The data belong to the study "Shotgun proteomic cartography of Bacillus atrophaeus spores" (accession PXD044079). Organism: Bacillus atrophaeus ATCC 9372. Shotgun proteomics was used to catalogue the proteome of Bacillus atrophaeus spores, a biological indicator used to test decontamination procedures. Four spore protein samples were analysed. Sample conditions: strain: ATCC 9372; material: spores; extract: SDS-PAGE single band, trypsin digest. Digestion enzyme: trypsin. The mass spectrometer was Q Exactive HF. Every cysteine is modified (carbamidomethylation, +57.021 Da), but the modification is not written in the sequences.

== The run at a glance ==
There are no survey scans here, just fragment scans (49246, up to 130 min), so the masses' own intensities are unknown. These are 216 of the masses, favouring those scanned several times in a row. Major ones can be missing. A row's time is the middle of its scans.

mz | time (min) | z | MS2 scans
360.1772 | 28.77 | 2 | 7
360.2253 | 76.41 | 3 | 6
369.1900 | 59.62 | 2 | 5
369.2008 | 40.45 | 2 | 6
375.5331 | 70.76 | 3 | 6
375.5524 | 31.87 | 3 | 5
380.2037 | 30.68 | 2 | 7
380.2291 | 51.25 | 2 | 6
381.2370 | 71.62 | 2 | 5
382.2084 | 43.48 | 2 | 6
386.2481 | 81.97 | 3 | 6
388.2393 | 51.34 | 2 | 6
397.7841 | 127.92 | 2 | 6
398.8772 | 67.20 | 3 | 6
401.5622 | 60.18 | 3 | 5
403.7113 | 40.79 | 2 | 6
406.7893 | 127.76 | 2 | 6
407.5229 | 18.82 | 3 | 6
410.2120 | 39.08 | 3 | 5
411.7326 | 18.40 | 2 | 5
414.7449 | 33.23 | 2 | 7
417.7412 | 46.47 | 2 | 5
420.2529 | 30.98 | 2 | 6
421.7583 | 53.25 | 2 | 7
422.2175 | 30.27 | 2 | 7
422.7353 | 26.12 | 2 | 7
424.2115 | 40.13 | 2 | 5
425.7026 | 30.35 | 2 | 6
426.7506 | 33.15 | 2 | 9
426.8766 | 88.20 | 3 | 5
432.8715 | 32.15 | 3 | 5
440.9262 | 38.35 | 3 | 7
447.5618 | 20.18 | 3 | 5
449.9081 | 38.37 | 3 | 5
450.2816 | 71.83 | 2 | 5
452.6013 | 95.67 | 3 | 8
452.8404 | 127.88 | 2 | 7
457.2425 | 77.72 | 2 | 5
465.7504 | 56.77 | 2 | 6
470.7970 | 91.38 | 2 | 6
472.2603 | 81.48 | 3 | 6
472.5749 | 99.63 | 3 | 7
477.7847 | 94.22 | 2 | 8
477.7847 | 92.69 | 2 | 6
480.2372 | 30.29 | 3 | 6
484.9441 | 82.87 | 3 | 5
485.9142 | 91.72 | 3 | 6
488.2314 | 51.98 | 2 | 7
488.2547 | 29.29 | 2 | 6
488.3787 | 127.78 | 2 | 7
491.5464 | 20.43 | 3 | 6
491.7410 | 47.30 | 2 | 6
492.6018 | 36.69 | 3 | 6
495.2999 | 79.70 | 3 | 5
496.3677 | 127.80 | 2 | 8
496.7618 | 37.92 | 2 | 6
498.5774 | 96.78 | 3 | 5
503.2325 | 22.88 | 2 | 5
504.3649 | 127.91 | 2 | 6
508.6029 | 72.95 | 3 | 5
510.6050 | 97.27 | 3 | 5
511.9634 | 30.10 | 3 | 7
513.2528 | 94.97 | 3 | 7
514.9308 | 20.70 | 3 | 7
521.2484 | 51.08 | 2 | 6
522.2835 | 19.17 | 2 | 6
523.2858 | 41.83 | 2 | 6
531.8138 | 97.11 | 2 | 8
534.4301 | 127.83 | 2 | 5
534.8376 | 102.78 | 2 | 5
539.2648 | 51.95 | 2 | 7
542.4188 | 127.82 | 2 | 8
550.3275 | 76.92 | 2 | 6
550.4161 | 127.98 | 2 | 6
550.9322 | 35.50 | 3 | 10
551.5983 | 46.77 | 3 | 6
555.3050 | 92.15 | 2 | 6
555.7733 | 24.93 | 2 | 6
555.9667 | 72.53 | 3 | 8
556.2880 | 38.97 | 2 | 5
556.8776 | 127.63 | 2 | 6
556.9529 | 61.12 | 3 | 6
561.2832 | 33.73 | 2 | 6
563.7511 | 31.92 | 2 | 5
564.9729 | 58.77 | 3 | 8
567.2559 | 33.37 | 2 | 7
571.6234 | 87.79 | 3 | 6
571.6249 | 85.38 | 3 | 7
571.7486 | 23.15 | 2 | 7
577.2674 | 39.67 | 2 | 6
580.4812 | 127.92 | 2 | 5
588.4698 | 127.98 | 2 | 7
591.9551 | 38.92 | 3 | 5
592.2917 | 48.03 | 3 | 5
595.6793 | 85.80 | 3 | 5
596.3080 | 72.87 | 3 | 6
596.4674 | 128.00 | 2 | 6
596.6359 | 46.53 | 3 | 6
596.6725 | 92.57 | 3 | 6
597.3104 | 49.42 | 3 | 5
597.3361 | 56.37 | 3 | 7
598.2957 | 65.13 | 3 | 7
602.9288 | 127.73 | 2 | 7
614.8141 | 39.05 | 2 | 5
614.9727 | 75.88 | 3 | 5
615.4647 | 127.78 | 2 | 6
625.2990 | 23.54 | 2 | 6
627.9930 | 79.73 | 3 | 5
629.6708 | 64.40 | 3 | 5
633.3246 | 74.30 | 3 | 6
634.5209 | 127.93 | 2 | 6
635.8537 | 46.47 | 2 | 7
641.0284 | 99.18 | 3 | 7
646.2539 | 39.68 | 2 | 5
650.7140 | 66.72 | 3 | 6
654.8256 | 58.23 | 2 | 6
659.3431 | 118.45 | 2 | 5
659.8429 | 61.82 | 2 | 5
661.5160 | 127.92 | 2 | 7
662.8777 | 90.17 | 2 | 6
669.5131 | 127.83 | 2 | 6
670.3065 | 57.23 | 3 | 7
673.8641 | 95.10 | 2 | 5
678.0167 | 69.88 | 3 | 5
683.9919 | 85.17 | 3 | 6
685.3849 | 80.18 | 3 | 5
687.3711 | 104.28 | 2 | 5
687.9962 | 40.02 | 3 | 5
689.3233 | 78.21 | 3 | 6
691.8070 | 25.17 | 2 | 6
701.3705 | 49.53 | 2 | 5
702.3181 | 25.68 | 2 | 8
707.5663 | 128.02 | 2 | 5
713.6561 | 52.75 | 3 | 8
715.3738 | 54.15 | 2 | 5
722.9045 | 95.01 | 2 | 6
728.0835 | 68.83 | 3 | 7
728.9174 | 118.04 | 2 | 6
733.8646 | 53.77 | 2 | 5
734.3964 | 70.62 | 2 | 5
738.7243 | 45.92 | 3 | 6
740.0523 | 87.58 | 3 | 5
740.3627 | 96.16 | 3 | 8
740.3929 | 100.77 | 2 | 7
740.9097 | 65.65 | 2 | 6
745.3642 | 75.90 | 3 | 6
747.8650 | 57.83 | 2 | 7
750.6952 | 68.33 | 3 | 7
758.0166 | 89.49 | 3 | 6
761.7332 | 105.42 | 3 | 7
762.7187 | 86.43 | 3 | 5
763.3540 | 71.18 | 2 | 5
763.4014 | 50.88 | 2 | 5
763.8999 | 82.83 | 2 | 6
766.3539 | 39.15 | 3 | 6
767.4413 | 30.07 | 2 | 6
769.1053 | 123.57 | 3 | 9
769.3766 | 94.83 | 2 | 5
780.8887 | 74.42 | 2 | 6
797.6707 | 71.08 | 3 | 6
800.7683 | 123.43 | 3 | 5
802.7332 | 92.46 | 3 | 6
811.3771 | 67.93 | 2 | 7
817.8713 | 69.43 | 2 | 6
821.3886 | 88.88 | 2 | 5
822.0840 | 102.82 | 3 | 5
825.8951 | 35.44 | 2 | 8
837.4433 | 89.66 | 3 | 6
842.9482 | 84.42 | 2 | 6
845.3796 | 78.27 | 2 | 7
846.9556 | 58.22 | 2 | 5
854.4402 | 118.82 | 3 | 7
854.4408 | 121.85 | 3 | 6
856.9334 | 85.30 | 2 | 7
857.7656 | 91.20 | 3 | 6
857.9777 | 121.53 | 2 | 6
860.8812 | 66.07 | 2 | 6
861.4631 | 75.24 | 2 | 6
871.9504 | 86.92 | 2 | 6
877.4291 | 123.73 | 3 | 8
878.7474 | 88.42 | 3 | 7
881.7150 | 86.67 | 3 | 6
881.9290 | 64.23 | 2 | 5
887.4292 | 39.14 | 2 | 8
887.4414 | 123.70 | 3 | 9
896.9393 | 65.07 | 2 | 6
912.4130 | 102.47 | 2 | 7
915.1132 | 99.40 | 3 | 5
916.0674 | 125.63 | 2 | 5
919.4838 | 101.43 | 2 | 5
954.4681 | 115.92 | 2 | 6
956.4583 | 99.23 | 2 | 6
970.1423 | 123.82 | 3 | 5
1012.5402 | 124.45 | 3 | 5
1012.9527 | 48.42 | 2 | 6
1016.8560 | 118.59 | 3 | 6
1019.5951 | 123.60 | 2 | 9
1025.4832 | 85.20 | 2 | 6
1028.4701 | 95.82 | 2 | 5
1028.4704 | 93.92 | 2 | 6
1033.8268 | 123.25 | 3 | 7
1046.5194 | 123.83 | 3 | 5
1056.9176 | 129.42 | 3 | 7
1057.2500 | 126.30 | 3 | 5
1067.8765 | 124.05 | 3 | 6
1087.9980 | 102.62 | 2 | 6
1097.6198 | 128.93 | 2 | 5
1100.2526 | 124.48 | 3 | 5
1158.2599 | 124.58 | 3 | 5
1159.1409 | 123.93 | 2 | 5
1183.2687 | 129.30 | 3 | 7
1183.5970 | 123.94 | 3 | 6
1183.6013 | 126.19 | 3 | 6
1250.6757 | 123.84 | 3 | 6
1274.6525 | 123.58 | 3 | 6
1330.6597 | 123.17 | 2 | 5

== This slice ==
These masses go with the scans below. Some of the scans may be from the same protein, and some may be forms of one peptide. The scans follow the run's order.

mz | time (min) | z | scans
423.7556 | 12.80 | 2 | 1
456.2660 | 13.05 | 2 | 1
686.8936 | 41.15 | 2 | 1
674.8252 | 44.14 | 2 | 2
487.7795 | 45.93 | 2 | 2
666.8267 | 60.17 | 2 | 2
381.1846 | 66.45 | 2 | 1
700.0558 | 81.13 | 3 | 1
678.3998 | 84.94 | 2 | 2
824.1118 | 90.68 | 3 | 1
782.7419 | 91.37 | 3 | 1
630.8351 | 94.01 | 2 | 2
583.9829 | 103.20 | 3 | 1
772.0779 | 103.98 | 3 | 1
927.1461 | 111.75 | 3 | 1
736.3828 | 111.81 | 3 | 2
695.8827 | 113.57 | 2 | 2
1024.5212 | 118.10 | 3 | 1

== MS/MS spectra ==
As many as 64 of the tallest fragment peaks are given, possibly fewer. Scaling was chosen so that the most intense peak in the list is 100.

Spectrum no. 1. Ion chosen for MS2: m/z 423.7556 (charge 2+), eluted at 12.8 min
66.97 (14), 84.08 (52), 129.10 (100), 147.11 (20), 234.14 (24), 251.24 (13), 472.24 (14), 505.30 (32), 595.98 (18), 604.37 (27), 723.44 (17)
Peaks accounted for:
147.11 y1 +K
234.14 y2 +S
505.30 y5 +TGL
604.37 y6 +V
129.10 y1-H2O
84.08 imm(K-NH3)
Match: GGKVTGLSK (0.90)

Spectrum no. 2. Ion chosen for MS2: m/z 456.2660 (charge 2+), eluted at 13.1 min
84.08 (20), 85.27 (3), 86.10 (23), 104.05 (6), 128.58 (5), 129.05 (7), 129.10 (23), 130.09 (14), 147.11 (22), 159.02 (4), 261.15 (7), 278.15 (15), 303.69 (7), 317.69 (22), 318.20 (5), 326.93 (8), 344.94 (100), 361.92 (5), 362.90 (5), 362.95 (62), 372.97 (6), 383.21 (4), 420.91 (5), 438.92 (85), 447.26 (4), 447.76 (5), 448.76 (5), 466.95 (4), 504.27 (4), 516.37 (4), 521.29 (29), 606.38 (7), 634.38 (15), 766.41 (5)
Peaks accounted for:
147.11 y1 +K
278.15 y2 +M
521.29 b4
261.15 b4 2+
634.38 b5 +L
317.69 b5 2+
383.21 b6 2+ +M
129.10 y1-H2O
130.09 y1-NH3
504.27 b4-NH3
606.38 a5
447.26 prec-H2O 2+
447.76 prec-NH3 2+
84.08 imm(K-NH3)
86.10 imm(L/I)
104.05 imm(M)
Match: IRNHLMK (0.90)

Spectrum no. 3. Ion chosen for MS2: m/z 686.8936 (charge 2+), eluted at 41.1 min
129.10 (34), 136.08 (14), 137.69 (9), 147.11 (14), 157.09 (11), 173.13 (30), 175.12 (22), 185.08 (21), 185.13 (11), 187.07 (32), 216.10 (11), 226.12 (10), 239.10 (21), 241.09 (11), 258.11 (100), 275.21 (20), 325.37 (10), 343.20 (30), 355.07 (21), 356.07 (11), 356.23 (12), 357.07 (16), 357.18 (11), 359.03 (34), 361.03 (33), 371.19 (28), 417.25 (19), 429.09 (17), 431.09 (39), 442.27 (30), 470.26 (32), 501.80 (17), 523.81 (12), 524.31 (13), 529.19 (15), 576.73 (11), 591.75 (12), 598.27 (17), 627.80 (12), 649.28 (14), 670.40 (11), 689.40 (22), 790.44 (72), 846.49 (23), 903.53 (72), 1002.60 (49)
Peaks accounted for:
147.11 y1 +K
417.25 y5
689.40 y8 +SGK
790.44 y9 +T
903.53 y10 +I
1002.60 y11 +V
501.80 y11 2+
187.07 b2 +GE
258.11 b3 +A
371.19 b4 +I
470.26 b5 +V
129.10 y1-H2O
343.20 y4-NH3
442.27 a5
185.13 internal AI
Match: GEAIVITSGKGGVGK (0.99)

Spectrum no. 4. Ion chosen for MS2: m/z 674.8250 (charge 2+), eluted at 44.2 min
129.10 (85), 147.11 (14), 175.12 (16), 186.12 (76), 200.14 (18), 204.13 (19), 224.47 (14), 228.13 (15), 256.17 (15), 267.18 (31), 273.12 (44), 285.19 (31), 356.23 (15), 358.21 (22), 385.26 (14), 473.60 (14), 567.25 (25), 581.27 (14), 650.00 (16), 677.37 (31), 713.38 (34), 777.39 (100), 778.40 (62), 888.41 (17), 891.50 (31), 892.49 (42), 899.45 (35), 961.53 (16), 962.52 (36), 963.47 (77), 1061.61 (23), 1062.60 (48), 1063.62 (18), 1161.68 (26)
Peaks accounted for:
147.11 y1 +K
567.25 y5
777.39 y7 +PI
273.12 b3 +ASN
129.10 y1-H2O
713.38 y7-CH4SO
888.41 y8-H2O
899.45 y9-CH4SO
Match: ASNIGEPIAM(+15.99)DSK (0.90)

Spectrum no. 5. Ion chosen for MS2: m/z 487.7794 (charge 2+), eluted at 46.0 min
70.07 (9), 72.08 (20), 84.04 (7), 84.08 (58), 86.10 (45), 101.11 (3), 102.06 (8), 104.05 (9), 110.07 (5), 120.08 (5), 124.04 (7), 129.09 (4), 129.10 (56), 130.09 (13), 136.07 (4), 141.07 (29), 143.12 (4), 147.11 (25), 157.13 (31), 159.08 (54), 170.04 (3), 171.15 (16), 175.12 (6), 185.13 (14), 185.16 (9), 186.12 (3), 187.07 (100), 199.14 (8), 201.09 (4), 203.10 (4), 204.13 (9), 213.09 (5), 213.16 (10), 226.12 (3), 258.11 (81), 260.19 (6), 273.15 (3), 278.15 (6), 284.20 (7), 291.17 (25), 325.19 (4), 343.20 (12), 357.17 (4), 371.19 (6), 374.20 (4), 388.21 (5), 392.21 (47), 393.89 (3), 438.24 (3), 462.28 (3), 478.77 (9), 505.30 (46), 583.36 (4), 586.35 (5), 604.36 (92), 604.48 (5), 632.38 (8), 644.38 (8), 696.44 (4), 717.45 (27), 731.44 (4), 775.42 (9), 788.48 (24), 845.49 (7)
Relative to scan 3, the neutral mass is about 398.23 Da lighter. The peaks in common include that scan's b2, b3, b4 and y1. Moved by the same mass: scan 3's y8 to 291.17 (y3 here), y9 to 392.21 (y4 here), y10 to 505.30 (y5 here), y11 to 604.36 (y6 here).
Peaks accounted for:
147.11 y1 +K
204.13 y2 +G
291.17 y3 +S
392.21 y4 +T
505.30 y5 +I
604.36 y6 +V
717.45 y7 +I
788.48 y8 +A
187.07 b2 +GE
258.11 b3 +A
371.19 b4 +I
129.10 y1-H2O
130.09 y1-NH3
186.12 y2-H2O
273.15 y3-H2O
374.20 y4-H2O
586.35 y6-H2O
159.08 a2
343.20 a4
478.77 prec-H2O 2+
157.13 internal AI-CO
185.13 internal AI
185.16 internal IV-CO
201.09 internal EA
213.16 internal IV
284.20 internal AIV
72.08 imm(V)
84.04 imm(E-H2O)
84.08 imm(K-NH3)
86.10 imm(L/I)
101.11 imm(K)
102.06 imm(E)
Match: GEAIVITSGK (0.99)
Apparently also in the isolation window: KNVGLALMK (2+), giving y2 278.15, y4 462.28, b6 583.36, y6 632.38, b7 696.44, y8 845.49

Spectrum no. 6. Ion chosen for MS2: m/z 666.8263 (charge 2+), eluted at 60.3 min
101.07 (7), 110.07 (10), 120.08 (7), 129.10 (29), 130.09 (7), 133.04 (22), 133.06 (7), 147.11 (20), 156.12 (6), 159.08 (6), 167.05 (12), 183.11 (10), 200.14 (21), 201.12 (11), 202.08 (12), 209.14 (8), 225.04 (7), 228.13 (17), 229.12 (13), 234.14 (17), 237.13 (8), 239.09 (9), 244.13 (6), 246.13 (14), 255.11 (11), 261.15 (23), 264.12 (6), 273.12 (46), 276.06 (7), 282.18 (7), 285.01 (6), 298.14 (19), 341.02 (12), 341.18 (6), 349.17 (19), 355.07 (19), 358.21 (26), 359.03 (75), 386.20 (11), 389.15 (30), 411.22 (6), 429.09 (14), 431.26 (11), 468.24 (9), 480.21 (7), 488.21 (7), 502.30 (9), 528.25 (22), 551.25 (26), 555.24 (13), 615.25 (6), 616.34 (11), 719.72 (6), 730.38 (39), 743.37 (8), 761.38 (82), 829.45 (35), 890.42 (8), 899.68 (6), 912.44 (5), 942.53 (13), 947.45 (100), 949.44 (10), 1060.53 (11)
Compared with scan 4, the neutral mass is about 16.00 Da lighter. The peaks in common include scan 4's b3 and y1. Shifted by that mass: that scan's y5 to 551.25, y7 to 761.38.
Peaks accounted for:
147.11 y1 +K
234.14 y2 +S
349.17 y3 +D
480.21 y4 +M
551.25 y5 +A
761.38 y7 +PI
890.42 y8 +E
947.45 y9 +G
1060.53 y10 +I
159.08 b2 +AS
273.12 b3 +N
386.20 b4 +I
129.10 y1-H2O
130.09 y1-NH3
743.37 y7-H2O
255.11 b3-H2O
555.24 b6-NH3
358.21 a4
282.18 internal PIA
411.22 internal EPIA
528.25 internal PIAMD
Match: ASNIGEPIAMDSK (0.99)

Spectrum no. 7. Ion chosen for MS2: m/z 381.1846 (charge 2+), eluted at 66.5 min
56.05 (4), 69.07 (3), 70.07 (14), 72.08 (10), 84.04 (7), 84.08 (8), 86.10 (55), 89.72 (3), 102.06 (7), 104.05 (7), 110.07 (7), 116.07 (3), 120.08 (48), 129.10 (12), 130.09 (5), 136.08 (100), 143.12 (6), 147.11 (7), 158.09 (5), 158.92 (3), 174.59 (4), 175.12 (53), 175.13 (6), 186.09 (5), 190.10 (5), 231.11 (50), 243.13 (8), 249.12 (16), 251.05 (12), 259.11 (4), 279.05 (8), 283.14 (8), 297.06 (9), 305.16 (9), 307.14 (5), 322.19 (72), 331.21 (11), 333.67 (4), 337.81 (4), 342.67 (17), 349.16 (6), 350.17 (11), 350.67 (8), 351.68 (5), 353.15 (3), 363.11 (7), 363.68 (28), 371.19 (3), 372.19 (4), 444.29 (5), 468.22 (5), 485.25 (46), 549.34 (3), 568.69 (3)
Peaks accounted for: no ion series assigned
Match: none found

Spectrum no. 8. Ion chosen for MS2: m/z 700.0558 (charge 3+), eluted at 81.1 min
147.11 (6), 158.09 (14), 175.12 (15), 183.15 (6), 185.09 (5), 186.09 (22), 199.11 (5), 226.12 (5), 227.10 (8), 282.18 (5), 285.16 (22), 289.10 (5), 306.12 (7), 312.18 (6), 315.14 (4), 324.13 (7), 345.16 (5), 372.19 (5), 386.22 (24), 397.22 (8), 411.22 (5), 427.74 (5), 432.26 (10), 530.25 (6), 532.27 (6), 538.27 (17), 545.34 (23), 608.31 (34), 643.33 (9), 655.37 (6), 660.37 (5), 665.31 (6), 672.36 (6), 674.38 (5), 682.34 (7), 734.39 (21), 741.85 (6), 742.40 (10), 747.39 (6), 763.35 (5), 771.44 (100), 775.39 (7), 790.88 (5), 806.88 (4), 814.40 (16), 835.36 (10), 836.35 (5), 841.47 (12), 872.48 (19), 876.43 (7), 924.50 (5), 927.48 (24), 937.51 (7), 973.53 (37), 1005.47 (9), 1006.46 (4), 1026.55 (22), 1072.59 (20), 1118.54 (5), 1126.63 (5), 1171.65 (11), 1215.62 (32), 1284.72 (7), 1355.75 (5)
Peaks accounted for:
175.12 y1 +R
432.26 y4 +SAV
545.34 y5 +I
674.38 y6 +E
771.44 y7 +P
386.22 y7 2+
872.48 y8 +T
973.53 y9 +T
1072.59 y10 +V
1171.65 y11 +V
186.09 b2 +NA
285.16 b3 +V
372.19 b4 +S
814.40 b9
927.48 b10 +I
1026.55 b11 +V
427.74 y8-H2O 2+
158.09 a2
199.11 internal TP
227.10 internal PE
Match: NAVSGADKAIVVTTPEISAVR (0.99)

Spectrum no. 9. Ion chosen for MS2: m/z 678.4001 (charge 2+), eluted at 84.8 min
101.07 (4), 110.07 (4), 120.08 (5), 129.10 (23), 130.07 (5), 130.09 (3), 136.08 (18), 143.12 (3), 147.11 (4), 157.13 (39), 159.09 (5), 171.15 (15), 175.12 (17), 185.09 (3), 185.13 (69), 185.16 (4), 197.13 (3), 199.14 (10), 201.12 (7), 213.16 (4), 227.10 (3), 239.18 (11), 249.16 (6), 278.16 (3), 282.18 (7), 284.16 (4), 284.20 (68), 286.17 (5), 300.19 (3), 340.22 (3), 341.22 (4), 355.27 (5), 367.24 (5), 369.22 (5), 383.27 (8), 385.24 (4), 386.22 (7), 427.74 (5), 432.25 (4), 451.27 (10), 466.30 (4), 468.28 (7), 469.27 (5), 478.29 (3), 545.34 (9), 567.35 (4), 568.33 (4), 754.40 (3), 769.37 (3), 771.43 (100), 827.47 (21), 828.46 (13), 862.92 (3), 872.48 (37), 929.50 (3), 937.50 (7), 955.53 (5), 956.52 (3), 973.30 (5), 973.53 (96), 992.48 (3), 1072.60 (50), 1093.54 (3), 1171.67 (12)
Relative to scan 8, the neutral mass is about 742.36 Da lighter. Shared peaks include scan 8's y4, y5, y7, y7 2+, y8, y9, y10 and y11. Shifted by that mass: scan 8's b10 to 185.13 (b2 here), b11 to 284.20 (b3 here).
Peaks accounted for:
175.12 y1 +R
432.25 y4 +SAV
545.34 y5 +I
771.43 y7 +PE
386.22 y7 2+
872.48 y8 +T
973.53 y9 +T
1072.60 y10 +V
1171.67 y11 +V
185.13 b2 +AI
284.20 b3 +V
383.27 b4 +V
754.40 y7-NH3
427.74 y8-H2O 2+
466.30 b5-H2O
567.35 b6-H2O
157.13 a2
355.27 a4
171.15 internal VV-CO
185.16 internal IV-CO
199.14 internal VV
201.12 internal VT
213.16 internal IV
227.10 internal PE
282.18 internal VVT-H2O
300.19 internal VVT
Match: AIVVTTPEISAVR (0.99)

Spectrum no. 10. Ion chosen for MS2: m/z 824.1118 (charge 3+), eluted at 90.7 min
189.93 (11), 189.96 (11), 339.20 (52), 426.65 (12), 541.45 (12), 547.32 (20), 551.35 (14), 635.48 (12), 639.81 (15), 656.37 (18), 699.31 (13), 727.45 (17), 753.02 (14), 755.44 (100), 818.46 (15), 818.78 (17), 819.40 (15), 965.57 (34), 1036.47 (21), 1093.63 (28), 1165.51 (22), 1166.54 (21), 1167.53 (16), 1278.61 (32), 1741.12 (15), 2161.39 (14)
Peaks accounted for:
1036.47 y9
1165.51 y10 +E
1278.61 y11 +L
639.81 y11 2+
656.37 b6
755.44 b7 +V
965.57 b9 +PL
1093.63 b10 +Q
547.32 b10 2+
339.20 internal PLQ
551.35 internal PLQVL
Match: RILGESVPLQVLEEQNKGMMAK (0.90)

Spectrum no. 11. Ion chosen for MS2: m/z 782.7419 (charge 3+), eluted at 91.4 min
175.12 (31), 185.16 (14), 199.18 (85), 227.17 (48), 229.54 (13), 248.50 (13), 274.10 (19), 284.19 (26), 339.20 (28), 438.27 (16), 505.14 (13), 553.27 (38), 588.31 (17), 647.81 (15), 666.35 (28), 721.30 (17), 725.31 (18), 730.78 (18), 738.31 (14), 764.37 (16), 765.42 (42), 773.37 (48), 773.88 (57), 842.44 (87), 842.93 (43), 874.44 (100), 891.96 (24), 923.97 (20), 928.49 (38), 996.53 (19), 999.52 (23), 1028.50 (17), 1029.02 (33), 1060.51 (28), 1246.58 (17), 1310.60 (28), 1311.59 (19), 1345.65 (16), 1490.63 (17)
Peaks accounted for:
1310.60 y11
874.44 y15 2+
923.97 y16 2+ +V
1060.51 y19 2+ +GES
227.17 b2 +IL
284.19 b3 +G
199.18 a2
274.10 internal GES
339.20 internal PLQ
438.27 internal VPLQ
Match: ILGESVPLQVLEEQNKGM(+15.99)M(+15.99)AK (0.90)

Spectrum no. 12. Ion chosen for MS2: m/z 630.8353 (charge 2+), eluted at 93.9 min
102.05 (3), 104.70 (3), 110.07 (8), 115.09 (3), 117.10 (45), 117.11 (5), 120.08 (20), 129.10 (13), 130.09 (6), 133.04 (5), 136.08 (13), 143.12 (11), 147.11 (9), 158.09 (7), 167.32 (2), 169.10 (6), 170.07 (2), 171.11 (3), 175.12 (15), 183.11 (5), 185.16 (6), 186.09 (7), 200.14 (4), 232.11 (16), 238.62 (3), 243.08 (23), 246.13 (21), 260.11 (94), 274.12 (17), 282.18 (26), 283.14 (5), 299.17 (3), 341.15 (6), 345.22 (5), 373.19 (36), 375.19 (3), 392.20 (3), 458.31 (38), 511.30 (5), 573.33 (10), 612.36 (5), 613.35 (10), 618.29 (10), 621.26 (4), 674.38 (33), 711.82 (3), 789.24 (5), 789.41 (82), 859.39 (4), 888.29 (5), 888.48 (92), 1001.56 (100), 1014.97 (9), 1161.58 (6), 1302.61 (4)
Peaks accounted for:
175.12 y1 +R
345.22 y3 +GL
458.31 y4 +I
573.33 y5 +D
674.38 y6 +T
789.41 y7 +D
888.48 y8 +V
1001.56 y9 +L
260.11 b2 +VC
373.19 b3 +L
158.09 y1-NH3
232.11 a2
143.12 internal IG-CO
171.11 internal IG
246.13 internal CL-CO
274.12 internal CL
133.04 imm(C(cam))
Match: VCLVDTDIGLR (0.99)

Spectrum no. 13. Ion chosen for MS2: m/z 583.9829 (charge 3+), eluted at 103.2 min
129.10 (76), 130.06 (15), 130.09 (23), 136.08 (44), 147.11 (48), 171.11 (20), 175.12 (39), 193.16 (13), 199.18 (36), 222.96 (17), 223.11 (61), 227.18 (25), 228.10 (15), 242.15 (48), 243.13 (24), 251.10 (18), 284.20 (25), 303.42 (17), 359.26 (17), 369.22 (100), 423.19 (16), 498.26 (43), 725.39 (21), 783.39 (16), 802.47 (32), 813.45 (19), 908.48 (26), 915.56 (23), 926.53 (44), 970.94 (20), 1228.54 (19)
Peaks accounted for:
175.12 y1 +R
369.22 y3 +PP
498.26 y4 +E
725.39 y6 +NI
227.18 b2 +II
284.20 b3 +G
199.18 a2
Match: IIGLLEQEENIEPPR (0.90)

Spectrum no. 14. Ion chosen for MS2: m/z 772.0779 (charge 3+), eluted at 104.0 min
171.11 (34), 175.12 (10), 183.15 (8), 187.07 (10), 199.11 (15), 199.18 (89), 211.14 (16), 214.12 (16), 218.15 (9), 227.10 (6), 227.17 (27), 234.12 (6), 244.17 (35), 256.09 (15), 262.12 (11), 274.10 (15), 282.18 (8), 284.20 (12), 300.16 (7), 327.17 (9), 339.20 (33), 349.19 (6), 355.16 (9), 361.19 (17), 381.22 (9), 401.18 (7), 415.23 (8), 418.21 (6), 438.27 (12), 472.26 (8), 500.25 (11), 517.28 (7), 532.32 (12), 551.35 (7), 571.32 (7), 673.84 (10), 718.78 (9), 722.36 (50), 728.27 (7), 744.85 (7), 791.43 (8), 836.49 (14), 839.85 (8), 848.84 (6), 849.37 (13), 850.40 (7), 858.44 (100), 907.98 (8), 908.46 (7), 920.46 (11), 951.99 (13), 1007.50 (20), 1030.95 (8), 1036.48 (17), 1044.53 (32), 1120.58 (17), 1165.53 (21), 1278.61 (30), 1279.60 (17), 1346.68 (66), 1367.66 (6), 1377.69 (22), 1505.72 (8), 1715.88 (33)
Against scan 11, this peptide measures about 31.99 Da lighter. Shared peaks include that scan's b2 and b3. Shifted by that mass, divided by the ion's charge: that scan's y11 to 1278.61, y15 2+ to 858.44, y16 2+ to 907.98, y19 2+ to 1044.53.
Peaks accounted for:
218.15 y2 +AK
349.19 y3 +M
1036.48 y9
1165.53 y10 +E
1278.61 y11 +L
1377.69 y12 +V
1505.72 y13 +Q
1715.88 y15 +PL
858.44 y15 2+
907.98 y16 2+ +V
1044.53 y19 2+ +GES
227.17 b2 +IL
284.20 b3 +G
744.85 y13-NH3 2+
1007.50 y18-NH3 2+
199.18 a2
171.11 internal LG
183.15 internal PL-CO
187.07 internal GE
211.14 internal PL
256.09 internal GES-H2O
274.10 internal GES
300.16 internal LGE
339.20 internal PLQ
438.27 internal VPLQ
500.25 internal EQNK
551.35 internal PLQVL
Match: ILGESVPLQVLEEQNKGMMAK (0.99)
Apparently also in the isolation window: TPPELSEQMPFIR (2+), giving y1 175.12, b2 199.11, y4 532.32, y6 791.43, y7 920.46, y9 1120.58, y11 1346.68

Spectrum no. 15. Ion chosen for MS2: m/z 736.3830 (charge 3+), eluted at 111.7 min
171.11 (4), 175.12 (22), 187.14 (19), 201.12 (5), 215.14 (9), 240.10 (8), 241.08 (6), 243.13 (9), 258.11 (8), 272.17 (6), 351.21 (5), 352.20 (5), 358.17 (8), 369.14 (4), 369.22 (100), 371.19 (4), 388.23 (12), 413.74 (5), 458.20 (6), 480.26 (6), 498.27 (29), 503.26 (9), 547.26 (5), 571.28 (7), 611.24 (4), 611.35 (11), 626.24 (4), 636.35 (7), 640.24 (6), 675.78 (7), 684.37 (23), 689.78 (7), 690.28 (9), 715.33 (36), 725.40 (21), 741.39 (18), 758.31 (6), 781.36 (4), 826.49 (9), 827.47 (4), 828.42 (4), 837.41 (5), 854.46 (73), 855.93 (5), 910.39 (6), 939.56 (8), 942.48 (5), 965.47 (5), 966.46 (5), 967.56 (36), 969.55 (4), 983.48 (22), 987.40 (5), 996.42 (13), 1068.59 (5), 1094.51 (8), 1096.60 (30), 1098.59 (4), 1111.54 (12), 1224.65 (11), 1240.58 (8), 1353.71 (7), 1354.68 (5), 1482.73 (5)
Against scan 13, the neutral mass is about 457.20 Da heavier. Recurring here: scan 13's y1, y3, y4 and y6. Shifted by that mass: scan 13's b2 to 684.37 (b6 here), b3 to 741.39 (b7 here).
Peaks accounted for:
175.12 y1 +R
272.17 y2 +P
369.22 y3 +P
498.27 y4 +E
611.35 y5 +I
725.40 y6 +N
983.48 y8 +EE
1111.54 y9 +Q
1240.58 y10 +E
458.20 b4
571.28 b5 +I
684.37 b6 +I
741.39 b7 +G
371.19 b7 2+
854.46 b8 +L
967.56 b9 +L
1096.60 b10 +E
1224.65 b11 +Q
1353.71 b12 +E
1482.73 b13 +E
351.21 y3-H2O
352.20 y3-NH3
480.26 y4-H2O
837.41 y7-NH3
965.47 y8-H2O
966.46 y8-NH3
1094.51 y9-NH3
547.26 y9-H2O 2+
939.56 a9
171.11 internal IG
215.14 internal LE-CO
240.10 internal EQ-H2O
243.13 internal LE
258.11 internal EQ
Match: DADRIIGLLEQEENIEPPR (0.99)

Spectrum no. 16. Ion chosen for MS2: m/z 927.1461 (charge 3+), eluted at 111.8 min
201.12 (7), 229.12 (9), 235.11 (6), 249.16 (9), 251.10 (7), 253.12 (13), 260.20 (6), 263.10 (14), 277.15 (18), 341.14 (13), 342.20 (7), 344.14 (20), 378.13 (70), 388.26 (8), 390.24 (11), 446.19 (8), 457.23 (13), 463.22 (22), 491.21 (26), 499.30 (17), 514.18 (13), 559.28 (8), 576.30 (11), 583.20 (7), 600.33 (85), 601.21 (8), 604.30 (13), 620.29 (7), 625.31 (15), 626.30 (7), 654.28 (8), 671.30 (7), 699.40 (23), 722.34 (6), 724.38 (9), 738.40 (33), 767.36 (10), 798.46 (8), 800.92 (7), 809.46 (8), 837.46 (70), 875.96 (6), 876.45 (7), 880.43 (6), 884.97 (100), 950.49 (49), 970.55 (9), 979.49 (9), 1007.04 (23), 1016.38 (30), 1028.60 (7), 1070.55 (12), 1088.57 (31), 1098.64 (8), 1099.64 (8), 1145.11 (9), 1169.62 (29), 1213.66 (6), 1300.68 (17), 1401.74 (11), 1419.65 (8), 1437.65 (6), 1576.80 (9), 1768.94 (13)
Peaks accounted for:
260.20 y2 +IK
388.26 y3 +Q
600.33 y5 +PD
699.40 y6 +V
798.46 y7 +V
970.55 y9 +TA
1098.64 y10 +K
1213.66 y11 +D
1401.74 y13 +TS
800.92 y15 2+ +AQ
1768.94 y17 +PA
884.97 y17 2+
950.49 y18 2+ +M
1007.04 y19 2+ +L
1088.57 y20 2+ +Y
1145.11 y21 2+ +L
263.10 b2 +FD
378.13 b3 +D
491.21 b4 +L
604.30 b5 +L
767.36 b6 +Y
880.43 b7 +L
875.96 y17-H2O 2+
876.45 y17-NH3 2+
235.11 a2
463.22 a4
576.30 a5
201.12 internal DL-CO
229.12 internal DL
249.16 internal LY-CO
277.15 internal LY
341.14 internal PDQ
342.20 internal DLL
344.14 internal DDL
390.24 internal LLY
457.23 internal DDLL
1099.64 y10 iso1
Match: FDDLLYLMPAAQTSDKTAVVPDQIK (0.99)
Apparently also in the isolation window: GMLSHVLVPDDGESYSF (2+), giving y2 253.12, b6 625.31, b7 738.40, b8 837.46, y9 1016.38

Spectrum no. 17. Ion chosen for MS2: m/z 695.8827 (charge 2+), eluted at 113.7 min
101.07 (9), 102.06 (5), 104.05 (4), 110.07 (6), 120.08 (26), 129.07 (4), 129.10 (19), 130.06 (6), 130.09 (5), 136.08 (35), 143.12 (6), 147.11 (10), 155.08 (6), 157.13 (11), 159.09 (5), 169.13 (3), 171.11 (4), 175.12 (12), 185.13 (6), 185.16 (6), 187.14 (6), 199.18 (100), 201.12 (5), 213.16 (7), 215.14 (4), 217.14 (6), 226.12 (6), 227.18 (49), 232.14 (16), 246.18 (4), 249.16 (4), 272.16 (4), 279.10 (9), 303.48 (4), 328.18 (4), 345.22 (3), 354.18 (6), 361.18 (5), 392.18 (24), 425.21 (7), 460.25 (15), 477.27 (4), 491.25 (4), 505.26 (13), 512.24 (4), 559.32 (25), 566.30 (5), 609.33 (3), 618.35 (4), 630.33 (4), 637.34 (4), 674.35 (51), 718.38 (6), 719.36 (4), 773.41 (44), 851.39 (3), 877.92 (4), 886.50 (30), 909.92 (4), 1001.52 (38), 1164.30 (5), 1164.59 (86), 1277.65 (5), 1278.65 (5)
Peaks accounted for:
175.12 y1 +R
232.14 y2 +G
361.18 y3 +E
460.25 y4 +V
559.32 y5 +V
674.35 y6 +D
773.41 y7 +V
886.50 y8 +L
1001.52 y9 +D
1164.59 y10 +Y
227.18 b2 +II
505.26 b4 +YD
618.35 b5 +L
630.33 y11-H2O 2+
199.18 a2
477.27 a4
185.16 internal LV-CO
213.16 internal LV
279.10 internal YD
392.18 internal IYD
491.25 internal YDLV
102.06 imm(E)
136.08 imm(Y)
Match: IIYDLVDVVEGR (0.99)

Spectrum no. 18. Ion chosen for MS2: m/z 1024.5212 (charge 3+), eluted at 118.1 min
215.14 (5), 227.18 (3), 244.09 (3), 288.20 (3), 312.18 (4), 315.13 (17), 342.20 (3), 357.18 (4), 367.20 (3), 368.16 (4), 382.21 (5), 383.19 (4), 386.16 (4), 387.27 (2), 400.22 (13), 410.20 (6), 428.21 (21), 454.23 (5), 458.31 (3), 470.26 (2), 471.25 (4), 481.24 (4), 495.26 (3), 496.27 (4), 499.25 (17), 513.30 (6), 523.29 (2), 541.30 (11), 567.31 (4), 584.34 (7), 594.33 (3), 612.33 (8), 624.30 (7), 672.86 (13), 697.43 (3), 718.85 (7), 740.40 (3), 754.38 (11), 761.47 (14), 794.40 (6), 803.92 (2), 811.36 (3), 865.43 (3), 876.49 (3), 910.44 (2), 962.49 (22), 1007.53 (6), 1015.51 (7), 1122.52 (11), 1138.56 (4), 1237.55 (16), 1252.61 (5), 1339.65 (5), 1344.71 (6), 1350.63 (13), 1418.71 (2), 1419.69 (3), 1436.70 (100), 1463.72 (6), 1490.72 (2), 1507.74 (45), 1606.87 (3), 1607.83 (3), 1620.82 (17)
Peaks accounted for:
367.20 y3 +GYK
624.30 y5 +EQ
794.40 y7 +GI
865.43 y8 +A
962.49 y9 +P
1122.52 y10 +C
1237.55 y11 +D
1350.63 y12 +I
1463.72 y13 +I
215.14 b2 +TL
584.34 b5 +IQQ
697.43 b6 +L
1344.71 b11
672.86 b11 2+
803.92 b13 2+ +YV
567.31 b5-NH3
315.13 internal EQG
342.20 internal IID
428.21 internal GIEQ
Match: TLIQQLKQEFDYVIIDCPAGIEQGYK selected as M+2 (0.90)

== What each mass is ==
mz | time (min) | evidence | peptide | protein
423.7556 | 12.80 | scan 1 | GGKVTGLSK | folE
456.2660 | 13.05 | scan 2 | IRNHLMK | Septum site-determining protein MinD (A0ABN3ZBF1)
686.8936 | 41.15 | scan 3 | GEAIVITSGKGGVGK | Septum site-determining protein MinD (A0ABN3ZBF1)
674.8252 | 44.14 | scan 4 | ASNIGEPIAM(+15.99)DSK | Septum site-determining protein MinD (A0ABN3ZBF1)
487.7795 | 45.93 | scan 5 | GEAIVITSGK | Septum site-determining protein MinD (A0ABN3ZBF1)
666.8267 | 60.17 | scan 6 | ASNIGEPIAMDSK | Septum site-determining protein MinD (A0ABN3ZBF1)
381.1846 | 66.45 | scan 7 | not assigned | -
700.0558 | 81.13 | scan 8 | NAVSGADKAIVVTTPEISAVR | Septum site-determining protein MinD (A0ABN3ZBF1)
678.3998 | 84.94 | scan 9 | AIVVTTPEISAVR | Septum site-determining protein MinD (A0ABN3ZBF1)
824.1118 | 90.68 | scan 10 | RILGESVPLQVLEEQNKGMMAK | Septum site-determining protein MinD (A0ABN3ZBF1)
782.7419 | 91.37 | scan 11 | ILGESVPLQVLEEQNKGM(+15.99)M(+15.99)AK | Septum site-determining protein MinD (A0ABN3ZBF1)
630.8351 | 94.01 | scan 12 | VCLVDTDIGLR | Septum site-determining protein MinD (A0ABN3ZBF1)
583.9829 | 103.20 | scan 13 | IIGLLEQEENIEPPR | Septum site-determining protein MinD (A0ABN3ZBF1)
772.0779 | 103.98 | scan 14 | ILGESVPLQVLEEQNKGMMAK | Septum site-determining protein MinD (A0ABN3ZBF1)
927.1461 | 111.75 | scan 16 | FDDLLYLMPAAQTSDKTAVVPDQIK | Septum site-determining protein MinD (A0ABN3ZBF1)
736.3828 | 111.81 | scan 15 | DADRIIGLLEQEENIEPPR | Septum site-determining protein MinD (A0ABN3ZBF1)
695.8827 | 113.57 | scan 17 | IIYDLVDVVEGR | Septum site-determining protein MinD (A0ABN3ZBF1)
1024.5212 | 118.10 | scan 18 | TLIQQLKQEFDYVIIDCPAGIEQGYK selected as M+2 | Septum site-determining protein MinD (A0ABN3ZBF1)

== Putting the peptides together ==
- Scans 2, 3, 4, 5, 6, 8, 9, 10, 11, 12, 13, 14, 15, 16, 17 and 18: 14 peptides of Septum site-determining protein MinD (BATR1942_11760, A0ABN3ZBF1). These scans cover residues 2-16, 34-44, 56-67, 80-170, 176-182, 213-225 and 238-259 of its 268 residues.